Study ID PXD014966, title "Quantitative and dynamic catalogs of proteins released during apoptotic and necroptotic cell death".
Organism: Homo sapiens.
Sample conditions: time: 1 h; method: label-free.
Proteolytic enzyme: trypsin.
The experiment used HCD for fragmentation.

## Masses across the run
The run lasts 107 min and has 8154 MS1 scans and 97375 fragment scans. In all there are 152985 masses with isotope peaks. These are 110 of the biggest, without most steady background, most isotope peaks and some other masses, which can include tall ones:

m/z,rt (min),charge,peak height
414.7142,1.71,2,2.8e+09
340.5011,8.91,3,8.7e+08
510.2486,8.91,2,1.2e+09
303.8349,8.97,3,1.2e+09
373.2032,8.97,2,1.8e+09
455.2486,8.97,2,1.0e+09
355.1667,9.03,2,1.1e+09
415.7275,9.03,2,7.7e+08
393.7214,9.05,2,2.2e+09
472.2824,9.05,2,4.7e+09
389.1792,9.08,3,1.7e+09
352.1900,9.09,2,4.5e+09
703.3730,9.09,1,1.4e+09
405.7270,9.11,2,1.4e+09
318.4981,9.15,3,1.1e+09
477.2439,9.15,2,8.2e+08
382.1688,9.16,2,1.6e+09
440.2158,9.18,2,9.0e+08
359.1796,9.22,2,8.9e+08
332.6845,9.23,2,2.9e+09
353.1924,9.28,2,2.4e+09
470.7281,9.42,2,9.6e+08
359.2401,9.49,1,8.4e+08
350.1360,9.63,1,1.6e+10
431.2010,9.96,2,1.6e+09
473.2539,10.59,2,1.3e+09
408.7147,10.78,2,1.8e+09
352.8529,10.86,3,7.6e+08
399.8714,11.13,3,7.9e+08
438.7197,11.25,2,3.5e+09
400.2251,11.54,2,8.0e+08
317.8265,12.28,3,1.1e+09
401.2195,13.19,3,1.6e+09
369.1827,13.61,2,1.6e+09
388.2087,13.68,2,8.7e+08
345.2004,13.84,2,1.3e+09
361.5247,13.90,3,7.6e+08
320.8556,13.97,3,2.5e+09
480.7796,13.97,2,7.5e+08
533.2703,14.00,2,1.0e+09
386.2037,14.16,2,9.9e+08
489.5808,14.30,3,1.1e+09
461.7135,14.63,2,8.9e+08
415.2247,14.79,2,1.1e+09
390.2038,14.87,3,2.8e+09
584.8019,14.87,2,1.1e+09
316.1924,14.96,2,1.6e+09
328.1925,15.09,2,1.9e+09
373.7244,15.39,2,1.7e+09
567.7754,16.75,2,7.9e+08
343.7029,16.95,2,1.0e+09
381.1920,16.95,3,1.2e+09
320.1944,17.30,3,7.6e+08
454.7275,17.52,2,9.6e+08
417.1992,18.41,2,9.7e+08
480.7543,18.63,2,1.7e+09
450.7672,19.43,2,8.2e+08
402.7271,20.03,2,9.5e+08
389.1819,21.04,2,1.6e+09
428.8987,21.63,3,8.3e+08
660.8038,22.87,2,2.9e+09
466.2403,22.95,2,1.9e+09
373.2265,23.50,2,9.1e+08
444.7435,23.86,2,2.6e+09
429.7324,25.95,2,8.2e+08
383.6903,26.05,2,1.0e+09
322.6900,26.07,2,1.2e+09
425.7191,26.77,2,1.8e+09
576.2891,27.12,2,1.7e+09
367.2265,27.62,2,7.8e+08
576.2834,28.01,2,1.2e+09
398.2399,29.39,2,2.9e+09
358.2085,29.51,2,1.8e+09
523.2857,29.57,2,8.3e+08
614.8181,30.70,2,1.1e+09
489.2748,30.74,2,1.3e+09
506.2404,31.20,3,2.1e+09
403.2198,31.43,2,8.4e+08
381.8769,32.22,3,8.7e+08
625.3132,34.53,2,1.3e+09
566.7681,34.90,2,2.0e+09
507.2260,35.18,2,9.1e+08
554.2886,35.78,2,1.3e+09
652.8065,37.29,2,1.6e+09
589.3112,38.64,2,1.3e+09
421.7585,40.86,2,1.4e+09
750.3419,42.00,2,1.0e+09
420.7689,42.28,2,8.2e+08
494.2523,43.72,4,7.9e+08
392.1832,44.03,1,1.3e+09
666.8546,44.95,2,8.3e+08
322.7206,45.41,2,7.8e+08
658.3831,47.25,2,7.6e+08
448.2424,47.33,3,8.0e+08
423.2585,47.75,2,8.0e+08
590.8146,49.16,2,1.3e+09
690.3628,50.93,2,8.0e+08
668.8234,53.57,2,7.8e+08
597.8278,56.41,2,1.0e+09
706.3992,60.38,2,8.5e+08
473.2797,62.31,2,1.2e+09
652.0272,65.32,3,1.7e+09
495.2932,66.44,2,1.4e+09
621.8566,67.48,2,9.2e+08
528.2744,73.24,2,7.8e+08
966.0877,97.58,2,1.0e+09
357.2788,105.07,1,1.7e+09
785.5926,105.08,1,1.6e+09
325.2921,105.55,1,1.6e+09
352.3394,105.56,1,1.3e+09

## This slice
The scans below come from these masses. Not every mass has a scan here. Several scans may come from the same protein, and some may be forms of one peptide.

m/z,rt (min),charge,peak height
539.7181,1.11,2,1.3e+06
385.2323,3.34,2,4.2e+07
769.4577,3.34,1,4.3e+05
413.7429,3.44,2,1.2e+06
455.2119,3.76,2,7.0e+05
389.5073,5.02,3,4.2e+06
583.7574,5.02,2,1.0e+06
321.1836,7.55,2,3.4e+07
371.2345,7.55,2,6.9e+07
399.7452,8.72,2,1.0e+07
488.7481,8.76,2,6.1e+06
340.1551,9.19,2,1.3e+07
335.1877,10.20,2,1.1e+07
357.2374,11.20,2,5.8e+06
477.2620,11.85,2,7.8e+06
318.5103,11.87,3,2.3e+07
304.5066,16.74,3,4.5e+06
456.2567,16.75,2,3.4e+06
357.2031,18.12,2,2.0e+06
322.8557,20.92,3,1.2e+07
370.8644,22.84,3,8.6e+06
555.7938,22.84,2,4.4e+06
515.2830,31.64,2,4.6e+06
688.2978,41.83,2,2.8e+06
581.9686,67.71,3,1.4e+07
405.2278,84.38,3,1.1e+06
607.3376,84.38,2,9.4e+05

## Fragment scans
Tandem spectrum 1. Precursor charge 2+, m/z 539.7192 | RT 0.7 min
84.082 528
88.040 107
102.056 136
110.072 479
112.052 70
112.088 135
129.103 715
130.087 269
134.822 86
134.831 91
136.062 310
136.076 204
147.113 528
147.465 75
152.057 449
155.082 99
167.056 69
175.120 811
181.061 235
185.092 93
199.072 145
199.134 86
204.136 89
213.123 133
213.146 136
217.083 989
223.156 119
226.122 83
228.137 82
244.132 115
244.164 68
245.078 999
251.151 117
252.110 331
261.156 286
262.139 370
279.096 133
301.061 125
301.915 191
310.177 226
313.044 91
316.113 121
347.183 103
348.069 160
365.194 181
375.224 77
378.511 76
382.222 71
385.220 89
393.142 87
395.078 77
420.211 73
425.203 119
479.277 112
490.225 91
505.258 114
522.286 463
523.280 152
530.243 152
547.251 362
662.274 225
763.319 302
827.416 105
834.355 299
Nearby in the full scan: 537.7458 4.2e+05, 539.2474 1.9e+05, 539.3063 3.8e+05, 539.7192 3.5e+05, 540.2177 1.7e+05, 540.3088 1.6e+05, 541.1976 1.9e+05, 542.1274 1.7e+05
Peaks accounted for: 245.078: b_2; 217.083: a_2; 129.103: y_1-H2O; 147.113: y_1; 84.082: K-NH3 immonium; 547.251: y_6; 763.319: y_8; 834.355: y_9; 261.156: y_2; 130.087: y_1-NH3; 662.274: y_7; 102.056: E immonium; 316.113: b_3; 244.132: y_2-NH3; 88.040: a_1; 490.225: y_5
Proposed peptides:
* DEATDGGGDNK (prob. 0.99)
Protein: Chromodomain-helicase-DNA-binding protein 4 (CHD4, Q14839)

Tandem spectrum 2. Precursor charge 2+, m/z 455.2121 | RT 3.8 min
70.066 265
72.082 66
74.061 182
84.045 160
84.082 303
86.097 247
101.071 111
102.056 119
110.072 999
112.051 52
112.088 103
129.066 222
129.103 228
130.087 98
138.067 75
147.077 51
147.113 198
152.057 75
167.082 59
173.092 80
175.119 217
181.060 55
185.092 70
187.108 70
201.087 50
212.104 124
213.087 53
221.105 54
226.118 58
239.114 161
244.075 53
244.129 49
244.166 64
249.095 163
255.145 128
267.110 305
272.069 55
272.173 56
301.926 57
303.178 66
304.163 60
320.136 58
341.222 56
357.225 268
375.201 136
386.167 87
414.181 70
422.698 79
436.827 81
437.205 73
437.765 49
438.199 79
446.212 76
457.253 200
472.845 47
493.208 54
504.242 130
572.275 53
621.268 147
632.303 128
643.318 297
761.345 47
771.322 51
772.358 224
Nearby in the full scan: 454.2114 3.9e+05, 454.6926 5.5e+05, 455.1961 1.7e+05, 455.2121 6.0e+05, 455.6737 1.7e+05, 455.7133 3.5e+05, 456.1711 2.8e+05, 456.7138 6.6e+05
Peaks accounted for: 110.072: H immonium; 267.110: b_2; 643.318: y_6; 70.066: P immonium; 772.358: y_7; 175.119: y_1; 457.253: y_4; 249.095: b_2-H2O; 239.114: a_2; 84.045: E-H2O immonium; 255.145: y_2-NH3; 102.056: E immonium; 112.088: R-NH3 immonium; 446.212: precursor-H2O^2+; 320.136: b_3-H2O; 272.173: y_2; 572.275: y_5
Proposed peptides:
* HEADANPR (prob. 0.99)
Protein: MAGUK p55 subfamily member 7 (MPP7, Q5T2T1)
Probable co-eluting peptide: M[Oxidation]EQEAER/2 at m/z 454.69, with 304.163: y_2; 375.201: y_3; 504.242: y_4; 632.303: y_5; 761.345: y_6

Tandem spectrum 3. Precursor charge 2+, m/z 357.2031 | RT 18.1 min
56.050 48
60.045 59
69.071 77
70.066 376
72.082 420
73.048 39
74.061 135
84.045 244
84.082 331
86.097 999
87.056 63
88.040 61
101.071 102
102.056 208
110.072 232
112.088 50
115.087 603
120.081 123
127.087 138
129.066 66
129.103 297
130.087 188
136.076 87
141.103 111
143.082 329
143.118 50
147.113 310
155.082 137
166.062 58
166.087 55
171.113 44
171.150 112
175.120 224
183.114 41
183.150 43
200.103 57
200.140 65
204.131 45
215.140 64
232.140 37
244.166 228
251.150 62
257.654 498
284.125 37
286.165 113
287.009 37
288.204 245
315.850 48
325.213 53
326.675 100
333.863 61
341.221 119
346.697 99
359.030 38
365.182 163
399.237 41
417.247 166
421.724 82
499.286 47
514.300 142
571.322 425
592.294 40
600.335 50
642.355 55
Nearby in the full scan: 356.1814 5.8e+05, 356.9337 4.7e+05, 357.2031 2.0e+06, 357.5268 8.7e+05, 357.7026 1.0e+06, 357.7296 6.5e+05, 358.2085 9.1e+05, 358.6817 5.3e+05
Peaks accounted for: 86.097: L/I immonium; 115.087: a_2; 257.654: y_4^2+; 571.322: y_5; 70.066: P immonium; 143.082: b_2; 288.204: y_2; 84.045: E-H2O immonium; 175.120: y_1; 102.056: E immonium; 417.247: y_3; 514.300: y_4; 127.087: int(GP-CO); 155.082: int(GP); 286.165: y_5^2+; 101.071: int(AG-CO); 129.066: int(AG); 200.103: b_3; 642.355: y_6; 112.088: R-NH3 immonium; 399.237: y_3-H2O; 284.125: int(GPE)
Proposed peptides:
* AAGPELR (prob. 0.85)
Protein: Queuosine 5'-phosphate N-glycosylase/hydrolase (QNG1, Q5T6V5)

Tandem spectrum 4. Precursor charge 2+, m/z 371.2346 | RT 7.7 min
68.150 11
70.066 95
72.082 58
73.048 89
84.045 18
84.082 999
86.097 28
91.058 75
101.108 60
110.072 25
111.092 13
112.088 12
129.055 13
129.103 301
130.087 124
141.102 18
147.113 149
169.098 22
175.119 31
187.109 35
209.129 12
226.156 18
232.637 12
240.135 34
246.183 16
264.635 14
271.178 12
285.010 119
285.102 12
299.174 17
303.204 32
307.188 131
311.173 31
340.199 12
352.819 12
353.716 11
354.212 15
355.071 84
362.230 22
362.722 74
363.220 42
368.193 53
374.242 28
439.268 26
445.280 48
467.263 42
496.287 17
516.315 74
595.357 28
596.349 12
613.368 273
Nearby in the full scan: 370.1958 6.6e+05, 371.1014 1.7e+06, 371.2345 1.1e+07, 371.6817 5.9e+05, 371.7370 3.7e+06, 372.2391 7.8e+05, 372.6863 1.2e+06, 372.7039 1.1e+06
Peaks accounted for: 84.082: K-NH3 immonium; 129.103: y_1-H2O; 613.368: y_7; 147.113: y_1; 307.188: y_7^2+; 130.087: y_1-NH3; 70.066: P immonium; 362.722: precursor-NH3^2+; 516.315: y_6; 101.108: a_1; 72.082: V immonium; 368.193: int(PAAAG); 445.280: y_5; 467.263: int(PAAAGV); 240.135: b_6-NH3^2+; 303.204: y_3; 311.173: int(PAAA); 595.357: b_7; 374.242: y_4; 439.268: b_5; 362.230: precursor-H2O^2+; 226.156: b_2; 299.174: int(AAGV); 496.287: b_6; 246.183: y_2; 209.129: b_2-NH3
Proposed peptides:
* KPAAAGVK (prob. 0.99)
Protein: Histone H1.5 (H1-5, P16401)

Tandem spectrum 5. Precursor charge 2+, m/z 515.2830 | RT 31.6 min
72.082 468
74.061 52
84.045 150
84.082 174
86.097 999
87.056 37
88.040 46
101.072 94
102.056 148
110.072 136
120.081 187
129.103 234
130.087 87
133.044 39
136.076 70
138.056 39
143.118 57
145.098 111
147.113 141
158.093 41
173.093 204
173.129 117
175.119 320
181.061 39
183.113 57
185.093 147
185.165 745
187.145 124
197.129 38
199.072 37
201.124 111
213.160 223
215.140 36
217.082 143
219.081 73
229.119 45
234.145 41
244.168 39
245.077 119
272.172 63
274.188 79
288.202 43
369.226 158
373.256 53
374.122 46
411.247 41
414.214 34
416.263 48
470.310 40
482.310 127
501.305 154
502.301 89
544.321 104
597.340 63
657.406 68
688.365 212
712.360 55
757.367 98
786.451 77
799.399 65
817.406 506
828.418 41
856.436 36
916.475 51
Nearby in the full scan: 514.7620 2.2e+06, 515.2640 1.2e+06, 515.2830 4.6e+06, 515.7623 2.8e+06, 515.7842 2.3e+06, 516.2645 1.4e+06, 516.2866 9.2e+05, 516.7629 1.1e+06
Peaks accounted for: 86.097: L/I immonium; 185.165: a_2; 817.406: y_7; 72.082: V immonium; 175.119: y_1; 213.160: b_2; 688.365: y_6; 84.045: E-H2O immonium; 102.056: E immonium; 201.124: int(VE-CO); 502.301: y_4; 274.188: y_2; 799.399: y_7-H2O; 373.256: y_3; 916.475: y_8; 229.119: int(VE); 158.093: y_1-NH3
Proposed peptides:
* LVEGEEVVR (prob. 0.99)
Protein: Interferon-induced GTP-binding protein Mx2 (MX2, P20592)
Probable co-eluting peptide: TAVC[Carbamidomethyl]DIPPR/2 at m/z 514.76, with 173.093: b_2; 272.172: y_2; 369.226: y_3; 482.310: y_4; 597.340: y_5; 757.367: y_6; 856.436: y_7

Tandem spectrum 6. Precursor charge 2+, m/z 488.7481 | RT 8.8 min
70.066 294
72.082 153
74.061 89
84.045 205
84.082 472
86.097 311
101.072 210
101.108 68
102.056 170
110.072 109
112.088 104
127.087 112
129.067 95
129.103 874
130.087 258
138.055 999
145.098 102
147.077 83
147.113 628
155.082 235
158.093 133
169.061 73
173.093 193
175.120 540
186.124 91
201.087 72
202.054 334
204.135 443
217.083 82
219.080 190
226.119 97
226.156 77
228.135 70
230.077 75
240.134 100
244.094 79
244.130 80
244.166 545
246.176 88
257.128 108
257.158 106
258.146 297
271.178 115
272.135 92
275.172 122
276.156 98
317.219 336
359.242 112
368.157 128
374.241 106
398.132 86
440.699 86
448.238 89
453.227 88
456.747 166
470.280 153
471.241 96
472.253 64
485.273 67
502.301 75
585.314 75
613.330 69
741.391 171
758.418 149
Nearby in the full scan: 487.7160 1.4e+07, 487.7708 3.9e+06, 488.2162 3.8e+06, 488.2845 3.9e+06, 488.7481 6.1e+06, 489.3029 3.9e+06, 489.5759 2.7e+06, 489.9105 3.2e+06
Peaks accounted for: 129.103: y_1-H2O; 147.113: y_1; 84.082: K-NH3 immonium; 258.146: y_2-NH3; 130.087: y_1-NH3; 155.082: b_2-CH4SO; 101.072: Q immonium; 84.045: Q-NH3 immonium; 219.080: b_2; 741.391: y_6-NH3; 456.747: precursor-CH4SO^2+; 72.082: V immonium; 758.418: y_6; 275.172: y_2; 374.241: y_3; 453.227: y_7^2+; 502.301: y_4; 613.330: y_5-NH3; 101.108: K immonium; 485.273: y_4-NH3
Proposed peptides:
* AM[Oxidation]QQQVQK (prob. 0.99)
Protein: Hsp70-binding protein 1 (HSPBP1, Q9NZL4)

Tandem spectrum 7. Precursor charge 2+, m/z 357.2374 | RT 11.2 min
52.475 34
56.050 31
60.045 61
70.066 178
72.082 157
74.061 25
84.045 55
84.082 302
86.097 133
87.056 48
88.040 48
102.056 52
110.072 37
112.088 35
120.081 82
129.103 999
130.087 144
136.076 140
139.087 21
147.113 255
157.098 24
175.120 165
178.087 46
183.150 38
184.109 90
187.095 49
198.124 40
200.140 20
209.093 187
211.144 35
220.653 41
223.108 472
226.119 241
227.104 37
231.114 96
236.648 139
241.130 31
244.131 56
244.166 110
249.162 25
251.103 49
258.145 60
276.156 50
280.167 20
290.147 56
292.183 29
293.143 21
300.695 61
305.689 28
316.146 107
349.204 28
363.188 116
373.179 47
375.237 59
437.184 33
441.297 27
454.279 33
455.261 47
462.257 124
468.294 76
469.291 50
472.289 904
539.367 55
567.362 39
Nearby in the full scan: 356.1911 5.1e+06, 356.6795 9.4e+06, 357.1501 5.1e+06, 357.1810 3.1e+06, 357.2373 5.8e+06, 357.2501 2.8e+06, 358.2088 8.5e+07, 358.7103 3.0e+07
Peaks accounted for: none made
Proposed peptides: no confident match

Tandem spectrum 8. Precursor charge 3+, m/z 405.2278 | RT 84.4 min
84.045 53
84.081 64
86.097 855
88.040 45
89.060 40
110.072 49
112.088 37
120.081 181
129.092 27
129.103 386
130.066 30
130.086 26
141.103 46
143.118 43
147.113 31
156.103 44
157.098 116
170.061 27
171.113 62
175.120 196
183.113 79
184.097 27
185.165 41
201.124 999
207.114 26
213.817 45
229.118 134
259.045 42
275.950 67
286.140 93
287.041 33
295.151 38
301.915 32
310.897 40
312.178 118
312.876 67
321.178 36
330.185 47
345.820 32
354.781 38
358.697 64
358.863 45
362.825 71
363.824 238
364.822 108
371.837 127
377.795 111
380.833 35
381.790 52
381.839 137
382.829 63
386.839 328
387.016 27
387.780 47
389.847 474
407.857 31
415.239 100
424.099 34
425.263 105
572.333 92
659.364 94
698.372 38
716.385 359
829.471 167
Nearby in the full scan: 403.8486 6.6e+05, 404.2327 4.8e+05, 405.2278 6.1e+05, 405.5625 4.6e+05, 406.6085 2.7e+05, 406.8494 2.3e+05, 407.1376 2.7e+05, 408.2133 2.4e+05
Peaks accounted for: 201.124: a_2; 86.097: L/I immonium; 129.103: int(GV-CO); 716.385: y_6; 175.120: y_1; 120.081: F immonium; 829.471: y_7; 229.118: b_2; 312.178: y_2; 157.098: int(GV); 425.263: y_3; 415.239: y_7^2+; 659.364: y_5; 286.140: b_3; 572.333: y_4; 358.697: y_6^2+; 171.113: int(LG); 110.072: H immonium; 330.185: y_5^2+; 88.040: a_1; 143.118: int(LG-CO); 698.372: y_6-H2O; 295.151: y_2-NH3; 112.088: R-NH3 immonium; 321.178: y_5-H2O^2+
Proposed peptides:
* DLGVLGSFIHR (prob. 0.99)
Protein: Vacuolar protein sorting-associated protein 33A (VPS33A, Q96AX1)

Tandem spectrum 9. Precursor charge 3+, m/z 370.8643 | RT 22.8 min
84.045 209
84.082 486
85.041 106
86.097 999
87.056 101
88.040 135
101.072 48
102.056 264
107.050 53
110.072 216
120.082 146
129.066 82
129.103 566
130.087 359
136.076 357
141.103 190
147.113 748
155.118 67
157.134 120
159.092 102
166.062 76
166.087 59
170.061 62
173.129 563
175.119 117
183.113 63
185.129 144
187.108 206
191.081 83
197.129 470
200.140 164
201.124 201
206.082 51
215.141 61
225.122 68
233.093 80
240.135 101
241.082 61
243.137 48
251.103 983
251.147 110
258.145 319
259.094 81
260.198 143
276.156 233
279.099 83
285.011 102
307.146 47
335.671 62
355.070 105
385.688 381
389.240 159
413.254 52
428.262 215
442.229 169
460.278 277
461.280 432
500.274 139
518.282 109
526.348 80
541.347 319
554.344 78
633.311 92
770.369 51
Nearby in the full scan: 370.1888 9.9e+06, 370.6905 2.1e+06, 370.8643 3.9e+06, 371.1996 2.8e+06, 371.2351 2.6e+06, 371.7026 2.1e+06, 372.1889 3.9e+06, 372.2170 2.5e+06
Peaks accounted for: 86.097: L/I immonium; 147.113: y_1; 129.103: y_1-H2O; 84.082: K-NH3 immonium; 385.688: y_6^2+; 130.087: y_1-NH3; 258.145: y_2-H2O; 102.056: E immonium; 276.156: y_2; 110.072: H immonium; 84.045: E-H2O immonium; 442.229: y_7^2+; 200.140: a_2; 87.056: a_1; 633.311: y_5; 770.369: y_6
Proposed peptides:
* NIIHEEVEK (prob. 0.98)
Protein: Interferon-induced GTP-binding protein Mx2 (MX2, P20592)

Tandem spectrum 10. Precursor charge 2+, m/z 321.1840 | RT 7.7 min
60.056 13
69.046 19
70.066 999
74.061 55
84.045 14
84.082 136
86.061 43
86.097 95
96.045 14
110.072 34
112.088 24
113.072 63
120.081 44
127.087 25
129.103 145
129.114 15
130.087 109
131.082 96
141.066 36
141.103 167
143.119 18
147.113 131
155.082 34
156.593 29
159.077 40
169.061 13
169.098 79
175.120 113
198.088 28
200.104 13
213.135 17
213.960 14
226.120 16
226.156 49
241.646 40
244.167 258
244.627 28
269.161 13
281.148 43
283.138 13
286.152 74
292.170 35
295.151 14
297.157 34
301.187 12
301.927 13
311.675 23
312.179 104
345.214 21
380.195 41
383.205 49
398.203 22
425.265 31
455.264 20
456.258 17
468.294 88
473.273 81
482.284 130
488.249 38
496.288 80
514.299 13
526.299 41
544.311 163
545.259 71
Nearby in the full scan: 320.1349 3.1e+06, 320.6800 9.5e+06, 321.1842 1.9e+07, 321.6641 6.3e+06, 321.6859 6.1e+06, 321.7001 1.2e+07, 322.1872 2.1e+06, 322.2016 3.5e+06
Peaks accounted for: 70.066: P immonium; 244.167: y_2; 141.103: a_2; 544.311: y_6; 129.103: y_1-H2O; 84.082: K-NH3 immonium; 147.113: y_1; 130.087: y_1-NH3; 312.179: precursor-H2O^2+; 473.273: y_5; 169.098: b_2; 74.061: T immonium; 226.156: y_2-H2O; 526.299: y_6-H2O; 380.195: b_5-H2O; 297.157: b_4; 398.203: b_5; 345.214: y_3; 455.264: y_5-H2O; 226.120: b_3; 269.161: a_4; 200.104: int(AGA)
Proposed peptides:
* PAGATPK (prob. 0.99)
Protein: Histone H1.5 (H1-5, P16401)

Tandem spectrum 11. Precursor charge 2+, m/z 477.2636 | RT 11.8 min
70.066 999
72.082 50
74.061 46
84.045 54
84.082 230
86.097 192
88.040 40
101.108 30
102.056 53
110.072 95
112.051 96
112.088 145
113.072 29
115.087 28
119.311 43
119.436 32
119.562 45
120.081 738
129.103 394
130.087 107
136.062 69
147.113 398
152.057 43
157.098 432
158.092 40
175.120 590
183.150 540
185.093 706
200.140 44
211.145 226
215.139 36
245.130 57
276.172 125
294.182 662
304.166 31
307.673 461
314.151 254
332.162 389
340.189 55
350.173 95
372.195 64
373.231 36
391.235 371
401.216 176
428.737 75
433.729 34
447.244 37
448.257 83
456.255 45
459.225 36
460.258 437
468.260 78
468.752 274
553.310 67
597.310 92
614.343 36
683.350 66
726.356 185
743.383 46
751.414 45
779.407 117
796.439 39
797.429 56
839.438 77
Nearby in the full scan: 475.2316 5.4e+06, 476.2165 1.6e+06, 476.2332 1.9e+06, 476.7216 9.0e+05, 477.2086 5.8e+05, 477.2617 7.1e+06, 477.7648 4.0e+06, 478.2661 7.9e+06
Peaks accounted for: 70.066: P immonium; 175.120: y_1; 183.150: a_2; 307.673: y_5^2+; 468.752: precursor-NH3^2+; 211.145: b_2; 86.097: L/I immonium; 726.356: y_6-NH3; 401.216: y_3; 112.088: R-NH3 immonium; 779.407: b_7; 597.310: y_5-NH3; 468.260: precursor-H2O^2+; 839.438: y_7-NH3; 428.737: y_7^2+; 553.310: b_5; 372.195: y_6^2+; 340.189: b_3; 84.045: E-H2O immonium; 102.056: E immonium; 743.383: y_6; 751.414: a_7; 456.255: int(LEGR); 158.092: y_1-NH3; 614.343: y_5; 304.166: y_2
Proposed peptides:
* PLEGRPER (prob. 0.99)
Protein: Chromodomain-helicase-DNA-binding protein 4 (CHD4, Q14839)

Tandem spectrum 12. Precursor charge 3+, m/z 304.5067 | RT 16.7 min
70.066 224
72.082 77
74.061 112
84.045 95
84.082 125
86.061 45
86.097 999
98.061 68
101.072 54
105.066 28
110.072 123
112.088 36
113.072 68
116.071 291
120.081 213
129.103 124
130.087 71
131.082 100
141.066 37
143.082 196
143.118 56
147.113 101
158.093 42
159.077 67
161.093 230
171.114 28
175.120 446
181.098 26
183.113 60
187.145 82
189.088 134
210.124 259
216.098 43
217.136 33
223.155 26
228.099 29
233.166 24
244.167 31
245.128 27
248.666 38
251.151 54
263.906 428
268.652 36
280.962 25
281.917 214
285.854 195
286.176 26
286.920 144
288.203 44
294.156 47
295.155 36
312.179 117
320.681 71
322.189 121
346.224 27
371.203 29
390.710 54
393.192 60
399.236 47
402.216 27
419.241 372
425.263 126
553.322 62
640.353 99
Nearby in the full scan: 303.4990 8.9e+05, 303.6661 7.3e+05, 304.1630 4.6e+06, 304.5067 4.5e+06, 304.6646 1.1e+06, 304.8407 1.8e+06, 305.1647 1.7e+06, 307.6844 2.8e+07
Peaks accounted for: 86.097: L/I immonium; 175.120: y_1; 425.263: y_3; 110.072: H immonium; 312.179: y_2; 74.061: T immonium; 640.353: y_5; 84.045: Q-NH3 immonium; 320.681: y_5^2+; 553.322: y_4; 143.118: a_2; 101.072: Q immonium; 390.710: y_7-H2O^2+; 158.093: y_1-NH3; 268.652: y_4-NH3^2+; 295.155: y_2-NH3; 112.088: R-NH3 immonium; 244.167: a_3; 371.203: y_6^2+; 171.114: b_2
Proposed peptides:
* LGTSQLHR (prob. 0.95)
Protein: Coiled-coil domain-containing protein 93 (CCDC93, Q567U6)

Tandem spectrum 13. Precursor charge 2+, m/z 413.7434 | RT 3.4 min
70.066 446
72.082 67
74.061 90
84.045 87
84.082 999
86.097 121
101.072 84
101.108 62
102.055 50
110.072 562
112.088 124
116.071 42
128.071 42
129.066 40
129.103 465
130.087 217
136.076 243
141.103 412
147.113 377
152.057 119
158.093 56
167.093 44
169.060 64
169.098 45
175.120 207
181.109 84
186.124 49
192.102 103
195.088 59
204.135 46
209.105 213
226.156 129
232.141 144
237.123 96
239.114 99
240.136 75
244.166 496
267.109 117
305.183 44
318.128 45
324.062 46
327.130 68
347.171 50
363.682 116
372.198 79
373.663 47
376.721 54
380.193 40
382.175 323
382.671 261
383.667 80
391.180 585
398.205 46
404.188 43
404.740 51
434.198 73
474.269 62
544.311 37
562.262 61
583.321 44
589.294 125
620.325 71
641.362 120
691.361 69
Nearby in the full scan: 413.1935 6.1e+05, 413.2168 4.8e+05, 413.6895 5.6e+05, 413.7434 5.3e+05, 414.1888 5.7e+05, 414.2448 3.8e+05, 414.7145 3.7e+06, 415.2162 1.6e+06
Compared with scan 10, this peptide measures about 185.12 Da heavier. Recurring here: that scan's y_1, y_2 and y_6. Moved by the same mass: scan 10's b_5 to 583.321 (b_6 here).
Peaks accounted for: 84.082: K-NH3 immonium; 244.166: y_2; 129.103: y_1-H2O; 70.066: P immonium; 147.113: y_1; 130.087: y_1-NH3; 226.156: y_2-H2O; 641.362: y_7; 74.061: T immonium; 101.108: K immonium; 404.740: precursor-H2O^2+; 186.124: b_1; 583.321: b_6; 544.311: y_6
Proposed peptides:
* [Carbamidomethyl]-KPAGATPK (prob. 0.90)
Protein: Histone H1.5 (H1-5, P16401)

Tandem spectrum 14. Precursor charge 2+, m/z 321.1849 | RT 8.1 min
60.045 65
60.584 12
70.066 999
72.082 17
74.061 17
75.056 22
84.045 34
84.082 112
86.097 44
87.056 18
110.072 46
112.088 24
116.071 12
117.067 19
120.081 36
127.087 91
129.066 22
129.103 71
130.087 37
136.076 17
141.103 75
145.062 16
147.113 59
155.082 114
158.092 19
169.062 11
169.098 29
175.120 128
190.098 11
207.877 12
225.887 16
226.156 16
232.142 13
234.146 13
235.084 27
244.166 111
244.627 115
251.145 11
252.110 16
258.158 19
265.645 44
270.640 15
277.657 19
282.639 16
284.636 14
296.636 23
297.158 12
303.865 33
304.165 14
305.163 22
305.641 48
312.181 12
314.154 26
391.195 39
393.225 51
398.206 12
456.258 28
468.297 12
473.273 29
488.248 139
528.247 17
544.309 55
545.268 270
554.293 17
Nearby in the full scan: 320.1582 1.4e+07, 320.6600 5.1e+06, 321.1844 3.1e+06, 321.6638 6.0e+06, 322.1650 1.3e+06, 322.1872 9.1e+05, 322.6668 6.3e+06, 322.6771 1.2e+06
The same precursor as scan 10 and at about the same time. Shared peaks include that scan's b_2, b_4, b_5, y_1, y_2, y_5 and y_6.
Peaks accounted for: 70.066: P immonium; 84.082: K-NH3 immonium; 244.166: y_2; 141.103: a_2; 129.103: y_1-H2O; 147.113: y_1; 544.309: y_6; 130.087: y_1-NH3; 473.273: y_5; 169.098: b_2; 129.066: int(AG); 74.061: T immonium; 226.156: y_2-H2O; 297.158: b_4; 398.206: b_5; 312.181: precursor-H2O^2+
Proposed peptides:
* PAGATPK (prob. 0.60)
Protein: Histone H1.5 (H1-5, P16401), if the peptide is right

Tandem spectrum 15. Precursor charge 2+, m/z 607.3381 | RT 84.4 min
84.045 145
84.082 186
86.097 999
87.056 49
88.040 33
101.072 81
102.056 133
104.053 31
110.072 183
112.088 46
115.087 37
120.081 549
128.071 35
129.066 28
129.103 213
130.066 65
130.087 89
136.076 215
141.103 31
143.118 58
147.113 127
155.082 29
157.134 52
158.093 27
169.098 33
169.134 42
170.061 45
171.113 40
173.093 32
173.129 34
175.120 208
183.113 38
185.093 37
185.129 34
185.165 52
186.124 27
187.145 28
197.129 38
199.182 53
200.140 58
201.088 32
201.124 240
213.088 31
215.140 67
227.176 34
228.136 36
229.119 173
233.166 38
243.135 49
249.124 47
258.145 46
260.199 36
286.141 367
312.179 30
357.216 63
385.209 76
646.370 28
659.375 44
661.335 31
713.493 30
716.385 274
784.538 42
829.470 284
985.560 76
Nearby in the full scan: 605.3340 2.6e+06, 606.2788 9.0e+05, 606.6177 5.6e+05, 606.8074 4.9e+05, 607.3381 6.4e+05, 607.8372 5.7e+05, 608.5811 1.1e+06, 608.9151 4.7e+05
The same neutral mass as scan 8, in a different charge state and at about the same time. Recurring here: that scan's b_2, b_3, y_1, y_2, y_6 and y_7.
Peaks accounted for: 86.097: L/I immonium; 120.081: F immonium; 286.141: b_3; 829.470: y_7; 716.385: y_6; 201.124: a_2; 175.120: y_1; 110.072: H immonium; 229.119: b_2; 985.560: y_9; 385.209: b_4; 357.216: a_4; 143.118: int(LG-CO); 112.088: R-NH3 immonium; 258.145: a_3; 171.113: int(LG); 88.040: a_1; 312.179: y_2; 158.093: y_1-NH3
Proposed peptides:
* DLGVLGSFIHR (prob. 0.99)
Protein: Vacuolar protein sorting-associated protein 33A (VPS33A, Q96AX1)

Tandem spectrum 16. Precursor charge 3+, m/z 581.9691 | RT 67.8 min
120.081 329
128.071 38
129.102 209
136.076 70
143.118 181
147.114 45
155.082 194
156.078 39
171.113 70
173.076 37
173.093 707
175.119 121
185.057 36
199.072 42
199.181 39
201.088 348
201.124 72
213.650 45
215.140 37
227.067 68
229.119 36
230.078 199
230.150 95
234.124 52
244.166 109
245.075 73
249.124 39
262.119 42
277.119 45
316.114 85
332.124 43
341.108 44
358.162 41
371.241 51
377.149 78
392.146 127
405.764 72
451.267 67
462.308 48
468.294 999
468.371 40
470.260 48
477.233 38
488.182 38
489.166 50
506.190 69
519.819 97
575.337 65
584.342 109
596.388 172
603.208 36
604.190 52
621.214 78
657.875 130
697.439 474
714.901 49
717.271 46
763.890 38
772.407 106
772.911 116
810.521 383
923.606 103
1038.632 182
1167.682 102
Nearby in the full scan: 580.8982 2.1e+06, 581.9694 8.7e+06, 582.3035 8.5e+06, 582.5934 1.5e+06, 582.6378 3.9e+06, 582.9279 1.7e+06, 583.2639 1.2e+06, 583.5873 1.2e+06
Peaks accounted for: 468.294: y_4; 173.093: a_2; 697.439: y_6; 810.521: y_7; 201.088: b_2; 120.081: F immonium; 230.078: int(DN); 1038.632: y_9; 596.388: y_5; 657.875: y_11^2+; 392.146: int(FED); 175.119: y_1; 772.911: y_13^2+ 13C; 584.342: y_10^2+; 772.407: y_13^2+; 923.606: y_8; 1167.682: y_10; 519.819: y_9^2+; 230.150: int(TK); 316.114: b_3; 377.149: int(DNF); 245.075: int(ED); 201.124: int(DI-CO); 405.764: y_7^2+; 506.190: int(EDNF); 227.067: int(ED-H2O); 451.267: y_4-NH3; 575.337: y_10-H2O^2+; 234.124: int(NF-CO); 371.241: y_3; 714.901: y_12^2+; 462.308: y_8^2+; 277.119: int(FE); 262.119: int(NF); 358.162: int(EDI); 249.124: int(FE-CO); 215.140: int(IT); 229.119: int(DI)
Proposed peptides:
* AEDNFEDIITKPPVR (prob. 0.99)
Protein: Cytoplasmic dynein 1 light intermediate chain 1 (DYNC1LI1, Q9Y6G9)

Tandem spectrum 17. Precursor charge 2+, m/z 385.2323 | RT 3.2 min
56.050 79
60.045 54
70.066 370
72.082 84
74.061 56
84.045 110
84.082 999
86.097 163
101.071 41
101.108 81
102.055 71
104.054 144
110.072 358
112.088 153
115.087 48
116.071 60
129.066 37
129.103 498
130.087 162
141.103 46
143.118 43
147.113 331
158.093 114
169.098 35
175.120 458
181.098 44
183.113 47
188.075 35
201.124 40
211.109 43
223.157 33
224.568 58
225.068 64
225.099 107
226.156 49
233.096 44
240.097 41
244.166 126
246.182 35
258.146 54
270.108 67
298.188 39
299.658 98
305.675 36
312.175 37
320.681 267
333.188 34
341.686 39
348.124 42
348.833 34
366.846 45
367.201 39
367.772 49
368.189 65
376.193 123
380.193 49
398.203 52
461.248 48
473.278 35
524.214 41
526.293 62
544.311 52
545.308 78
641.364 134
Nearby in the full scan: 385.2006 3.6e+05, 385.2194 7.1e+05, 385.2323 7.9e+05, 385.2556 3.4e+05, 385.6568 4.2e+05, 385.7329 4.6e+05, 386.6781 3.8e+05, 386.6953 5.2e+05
Compared with scan 13, the neutral mass is about 57.02 Da lighter. The peaks in common include scan 13's y_1, y_2, y_6 and y_7.
Peaks accounted for: 84.082: K-NH3 immonium; 129.103: y_1-H2O; 70.066: P immonium; 147.113: y_1; 130.087: y_1-NH3; 641.364: y_7; 244.166: y_2; 101.108: a_1; 74.061: T immonium; 398.203: int(PAGAT); 544.311: y_6; 226.156: b_2; 473.278: y_5; 169.098: b_4-NH3^2+
Proposed peptides:
* KPAGATPK (prob. 0.99)
Protein: Histone H1.5 (H1-5, P16401)

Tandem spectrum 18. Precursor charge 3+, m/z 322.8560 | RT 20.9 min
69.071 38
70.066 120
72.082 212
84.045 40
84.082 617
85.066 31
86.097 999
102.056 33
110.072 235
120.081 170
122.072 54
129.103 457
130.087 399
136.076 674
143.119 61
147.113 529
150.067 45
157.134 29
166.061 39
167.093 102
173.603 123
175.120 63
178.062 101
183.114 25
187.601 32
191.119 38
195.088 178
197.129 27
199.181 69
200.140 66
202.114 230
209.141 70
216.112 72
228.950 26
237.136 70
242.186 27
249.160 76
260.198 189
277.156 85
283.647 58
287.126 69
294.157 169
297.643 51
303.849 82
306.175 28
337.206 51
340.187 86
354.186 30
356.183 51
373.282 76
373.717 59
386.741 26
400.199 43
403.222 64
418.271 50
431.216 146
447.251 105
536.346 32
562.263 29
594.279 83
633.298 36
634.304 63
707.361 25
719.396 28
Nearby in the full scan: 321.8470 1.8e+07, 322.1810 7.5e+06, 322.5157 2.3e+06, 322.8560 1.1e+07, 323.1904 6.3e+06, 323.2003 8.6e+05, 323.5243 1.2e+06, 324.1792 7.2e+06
Peaks accounted for: 86.097: L/I immonium; 136.076: Y immonium; 84.082: K-NH3 immonium; 147.113: y_1; 129.103: y_1-H2O; 130.087: y_1-NH3; 110.072: H immonium; 72.082: V immonium; 260.198: y_2; 195.088: b_2; 294.157: b_3; 431.216: b_4; 167.093: a_2; 277.156: int(YL); 594.279: b_5; 303.849: y_7^3+; 373.282: y_3; 249.160: int(YL-CO); 216.112: b_4^2+; 237.136: int(HV); 209.141: int(HV-CO); 403.222: a_4; 297.643: b_5^2+; 337.206: y_5^2+; 400.199: int(VHY); 536.346: y_4; 354.186: b_6^2+; 242.186: y_2-H2O; 386.741: y_6^2+; 707.361: b_6
Proposed peptides:
* GHVHYLIK (prob. 0.99)
Protein: Chromodomain-helicase-DNA-binding protein 4 (CHD4, Q14839)

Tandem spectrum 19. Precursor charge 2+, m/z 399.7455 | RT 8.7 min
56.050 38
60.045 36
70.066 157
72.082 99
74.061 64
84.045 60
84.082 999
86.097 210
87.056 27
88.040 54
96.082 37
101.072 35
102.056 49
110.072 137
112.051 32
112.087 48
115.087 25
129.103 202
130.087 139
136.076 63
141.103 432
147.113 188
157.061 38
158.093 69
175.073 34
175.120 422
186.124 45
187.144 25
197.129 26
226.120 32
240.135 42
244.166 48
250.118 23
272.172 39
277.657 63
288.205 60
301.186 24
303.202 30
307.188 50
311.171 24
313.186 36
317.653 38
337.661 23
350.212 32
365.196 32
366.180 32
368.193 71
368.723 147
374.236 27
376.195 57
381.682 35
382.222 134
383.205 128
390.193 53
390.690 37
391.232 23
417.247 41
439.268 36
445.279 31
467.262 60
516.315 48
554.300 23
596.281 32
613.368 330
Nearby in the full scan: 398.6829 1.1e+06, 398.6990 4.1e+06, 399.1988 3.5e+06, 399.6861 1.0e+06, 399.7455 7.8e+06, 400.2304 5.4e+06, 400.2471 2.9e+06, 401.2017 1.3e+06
Against scan 4, this peptide measures about 57.02 Da heavier. The peaks in common include scan 4's y_1, y_3, y_4, y_5, y_6, y_7 and y_7^2+.
Peaks accounted for: 84.082: K-NH3 immonium; 613.368: y_7; 129.103: y_1-H2O; 147.113: y_1; 70.066: P immonium; 130.087: y_1-NH3; 72.082: V immonium; 368.193: int(PAAAG); 467.262: int(PAAAGV); 307.188: y_7^2+; 516.315: y_6; 186.124: b_1; 240.135: b_5-NH3^2+; 445.279: y_5; 303.202: y_3; 374.236: y_4; 311.171: int(PAAA); 391.232: precursor-NH3^2+
Proposed peptides:
* [Carbamidomethyl]-KPAAAGVK (prob. 0.90)
Protein: Histone H1.5 (H1-5, P16401)

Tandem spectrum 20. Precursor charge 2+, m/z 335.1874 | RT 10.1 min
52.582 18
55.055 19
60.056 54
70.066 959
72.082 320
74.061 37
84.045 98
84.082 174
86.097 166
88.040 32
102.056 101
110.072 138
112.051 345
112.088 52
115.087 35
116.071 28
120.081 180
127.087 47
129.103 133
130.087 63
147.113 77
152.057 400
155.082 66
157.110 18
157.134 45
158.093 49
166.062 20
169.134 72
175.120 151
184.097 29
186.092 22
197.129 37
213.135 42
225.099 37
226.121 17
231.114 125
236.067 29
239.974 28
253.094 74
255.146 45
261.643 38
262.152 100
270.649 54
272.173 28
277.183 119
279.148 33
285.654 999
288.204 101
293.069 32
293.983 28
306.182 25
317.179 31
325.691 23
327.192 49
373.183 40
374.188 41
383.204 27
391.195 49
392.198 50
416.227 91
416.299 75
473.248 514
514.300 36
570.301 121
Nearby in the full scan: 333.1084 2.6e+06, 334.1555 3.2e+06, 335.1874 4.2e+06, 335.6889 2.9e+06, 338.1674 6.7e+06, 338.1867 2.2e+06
Peaks accounted for: 285.654: y_6^2+; 70.066: P immonium; 473.248: y_5; 72.082: V immonium; 175.120: y_1; 570.301: y_6; 416.227: y_4; 169.134: a_2; 155.082: int(PG); 112.088: R-NH3 immonium; 158.093: y_1-NH3; 127.087: int(PG-CO); 255.146: y_2-NH3; 197.129: b_2; 272.173: y_2; 157.110: y_1-H2O
Proposed peptides:
* VPGGSPR (prob. 0.95)
Protein: Cytoplasmic dynein 1 light intermediate chain 1 (DYNC1LI1, Q9Y6G9) (or a close relative)

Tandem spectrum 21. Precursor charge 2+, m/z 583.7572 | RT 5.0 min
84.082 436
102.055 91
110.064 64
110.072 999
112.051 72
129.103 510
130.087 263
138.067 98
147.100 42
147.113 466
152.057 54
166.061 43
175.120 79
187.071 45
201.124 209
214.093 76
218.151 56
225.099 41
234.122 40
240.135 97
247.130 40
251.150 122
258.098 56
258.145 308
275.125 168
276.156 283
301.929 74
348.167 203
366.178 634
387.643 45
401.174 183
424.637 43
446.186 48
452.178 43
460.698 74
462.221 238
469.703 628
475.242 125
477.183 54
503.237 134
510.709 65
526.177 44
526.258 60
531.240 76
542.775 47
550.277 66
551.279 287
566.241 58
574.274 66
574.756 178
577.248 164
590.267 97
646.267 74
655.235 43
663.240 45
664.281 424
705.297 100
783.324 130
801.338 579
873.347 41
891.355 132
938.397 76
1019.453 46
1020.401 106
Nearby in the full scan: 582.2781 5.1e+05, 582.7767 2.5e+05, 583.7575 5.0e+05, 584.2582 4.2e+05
Peaks accounted for: 110.072: H immonium; 366.178: b_3; 469.703: y_8^2+; 801.338: y_7; 129.103: y_1-H2O; 147.113: y_1; 84.082: K-NH3 immonium; 664.281: y_6; 258.145: y_2-H2O; 276.156: y_2; 130.087: y_1-NH3; 462.221: y_4; 201.124: a_2; 348.167: b_3-H2O; 401.174: y_7^2+; 574.756: precursor-H2O^2+; 275.125: int(HH); 577.248: y_5; 503.237: b_4; 891.355: b_8; 783.324: y_7-H2O; 475.242: a_4; 251.150: int(LH); 1020.401: b_9; 705.297: b_6; 590.267: b_5; 102.055: E immonium; 938.397: y_8; 646.267: y_6-H2O; 460.698: y_8-H2O^2+; 510.709: b_9^2+; 477.183: int(HHSN[Deamidated]); 446.186: b_8^2+; 187.071: int(GE); 873.347: b_8-H2O; 225.099: int(HS); 247.130: int(HH-CO)
Proposed peptides:
* DLHHSN[Deamidated]GEEK (prob. 0.99)
Protein: Polypeptide N-acetylgalactosaminyltransferase 2 (GALNT2, Q10471)

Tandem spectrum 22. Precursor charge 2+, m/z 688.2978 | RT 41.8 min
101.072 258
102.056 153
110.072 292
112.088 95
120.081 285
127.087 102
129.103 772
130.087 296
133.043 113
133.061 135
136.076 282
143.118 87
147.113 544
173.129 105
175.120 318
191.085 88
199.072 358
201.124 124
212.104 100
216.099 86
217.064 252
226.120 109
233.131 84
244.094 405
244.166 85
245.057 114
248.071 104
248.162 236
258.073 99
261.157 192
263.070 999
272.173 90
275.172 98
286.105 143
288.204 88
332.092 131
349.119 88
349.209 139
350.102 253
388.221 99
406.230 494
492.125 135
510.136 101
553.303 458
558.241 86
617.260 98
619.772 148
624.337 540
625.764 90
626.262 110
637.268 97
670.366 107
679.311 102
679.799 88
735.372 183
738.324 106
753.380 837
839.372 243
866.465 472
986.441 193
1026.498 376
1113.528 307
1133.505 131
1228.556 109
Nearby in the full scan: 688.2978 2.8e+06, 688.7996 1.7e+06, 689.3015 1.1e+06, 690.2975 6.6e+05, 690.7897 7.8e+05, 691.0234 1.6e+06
Peaks accounted for: 263.070: b_2; 753.380: y_7; 129.103: y_1-H2O; 147.113: y_1; 624.337: y_6; 406.230: y_4; 866.465: y_8; 553.303: y_5; 1026.498: y_9; 199.072: b_2-CH4SO; 1113.528: y_10; 130.087: y_1-NH3; 120.081: F immonium; 350.102: b_3; 248.162: y_2; 735.372: y_7-H2O; 102.056: E immonium; 286.105: b_3-CH4SO; 349.209: y_3; 492.125: b_4-H2O; 332.092: b_3-H2O; 245.057: b_2-H2O; 133.043: C(cam) immonium; 1228.556: y_11; 248.071: int(SC[Carbamidomethyl]); 510.136: b_4; 388.221: y_4-H2O
Proposed peptides:
* M[Oxidation]DSC[Carbamidomethyl]IEAFGTTK (prob. 0.99)
Protein: DNA-directed RNA polymerase I subunit RPA49 (POLR1E, Q9GZS1)

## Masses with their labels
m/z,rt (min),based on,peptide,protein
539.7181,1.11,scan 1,DEATDGGGDNK,CHD4
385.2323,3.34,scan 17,KPAGATPK,H1-5
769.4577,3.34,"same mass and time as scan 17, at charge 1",KPAGATPK,H1-5
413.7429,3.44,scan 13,[Carbamidomethyl]-KPAGATPK,H1-5
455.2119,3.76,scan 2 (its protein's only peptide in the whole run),HEADANPR,MPP7 (rests on one peptide)
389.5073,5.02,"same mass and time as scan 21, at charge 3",DLHHSN[Deamidated]GEEK,GALNT2
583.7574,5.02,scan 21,DLHHSN[Deamidated]GEEK,GALNT2
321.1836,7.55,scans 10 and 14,PAGATPK,H1-5
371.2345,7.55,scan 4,KPAAAGVK,H1-5
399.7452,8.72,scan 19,[Carbamidomethyl]-KPAAAGVK,H1-5
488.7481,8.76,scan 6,AM[Oxidation]QQQVQK,HSPBP1
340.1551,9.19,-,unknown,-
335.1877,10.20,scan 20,VPGGSPR,DYNC1LI1 (or a close relative)
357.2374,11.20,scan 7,unknown,-
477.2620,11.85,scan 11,PLEGRPER,CHD4
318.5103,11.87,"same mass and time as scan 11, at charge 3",PLEGRPER,CHD4
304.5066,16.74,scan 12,LGTSQLHR,CCDC93
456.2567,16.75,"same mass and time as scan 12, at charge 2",LGTSQLHR,CCDC93
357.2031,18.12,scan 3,AAGPELR,QNG1
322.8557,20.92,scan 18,GHVHYLIK,CHD4
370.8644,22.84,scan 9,NIIHEEVEK,MX2
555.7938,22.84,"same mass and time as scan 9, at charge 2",NIIHEEVEK,MX2
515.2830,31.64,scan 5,LVEGEEVVR,MX2
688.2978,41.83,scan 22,M[Oxidation]DSC[Carbamidomethyl]IEAFGTTK,POLR1E
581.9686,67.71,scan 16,AEDNFEDIITKPPVR,DYNC1LI1
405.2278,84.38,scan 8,DLGVLGSFIHR,VPS33A
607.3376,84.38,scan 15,DLGVLGSFIHR,VPS33A

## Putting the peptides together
- Scans 1, 11 and 18: 3 peptides of Chromodomain-helicase-DNA-binding protein 4 (CHD4, Q14839). These scans cover residues 534-541, 636-643 and 1229-1239 of its 1912 residues.
- Scans 4, 10, 13, 17 and 19: 3 peptides of Histone H1.5 (H1-5, P16401). These scans cover residues 133-140 and 161-168 of its 226 residues. Scan 14 may belong here too.
- Scans 5 and 9: 2 peptides of Interferon-induced GTP-binding protein Mx2 (MX2, P20592). These scans cover residues 436-444 and 474-482 of its 715 residues.
- Scans 16 and 20: 2 peptides of Cytoplasmic dynein 1 light intermediate chain 1 (DYNC1LI1, Q9Y6G9). These scans cover residues 345-359 and 401-407 of its 523 residues. 1 of the peptides could also come from a close relative.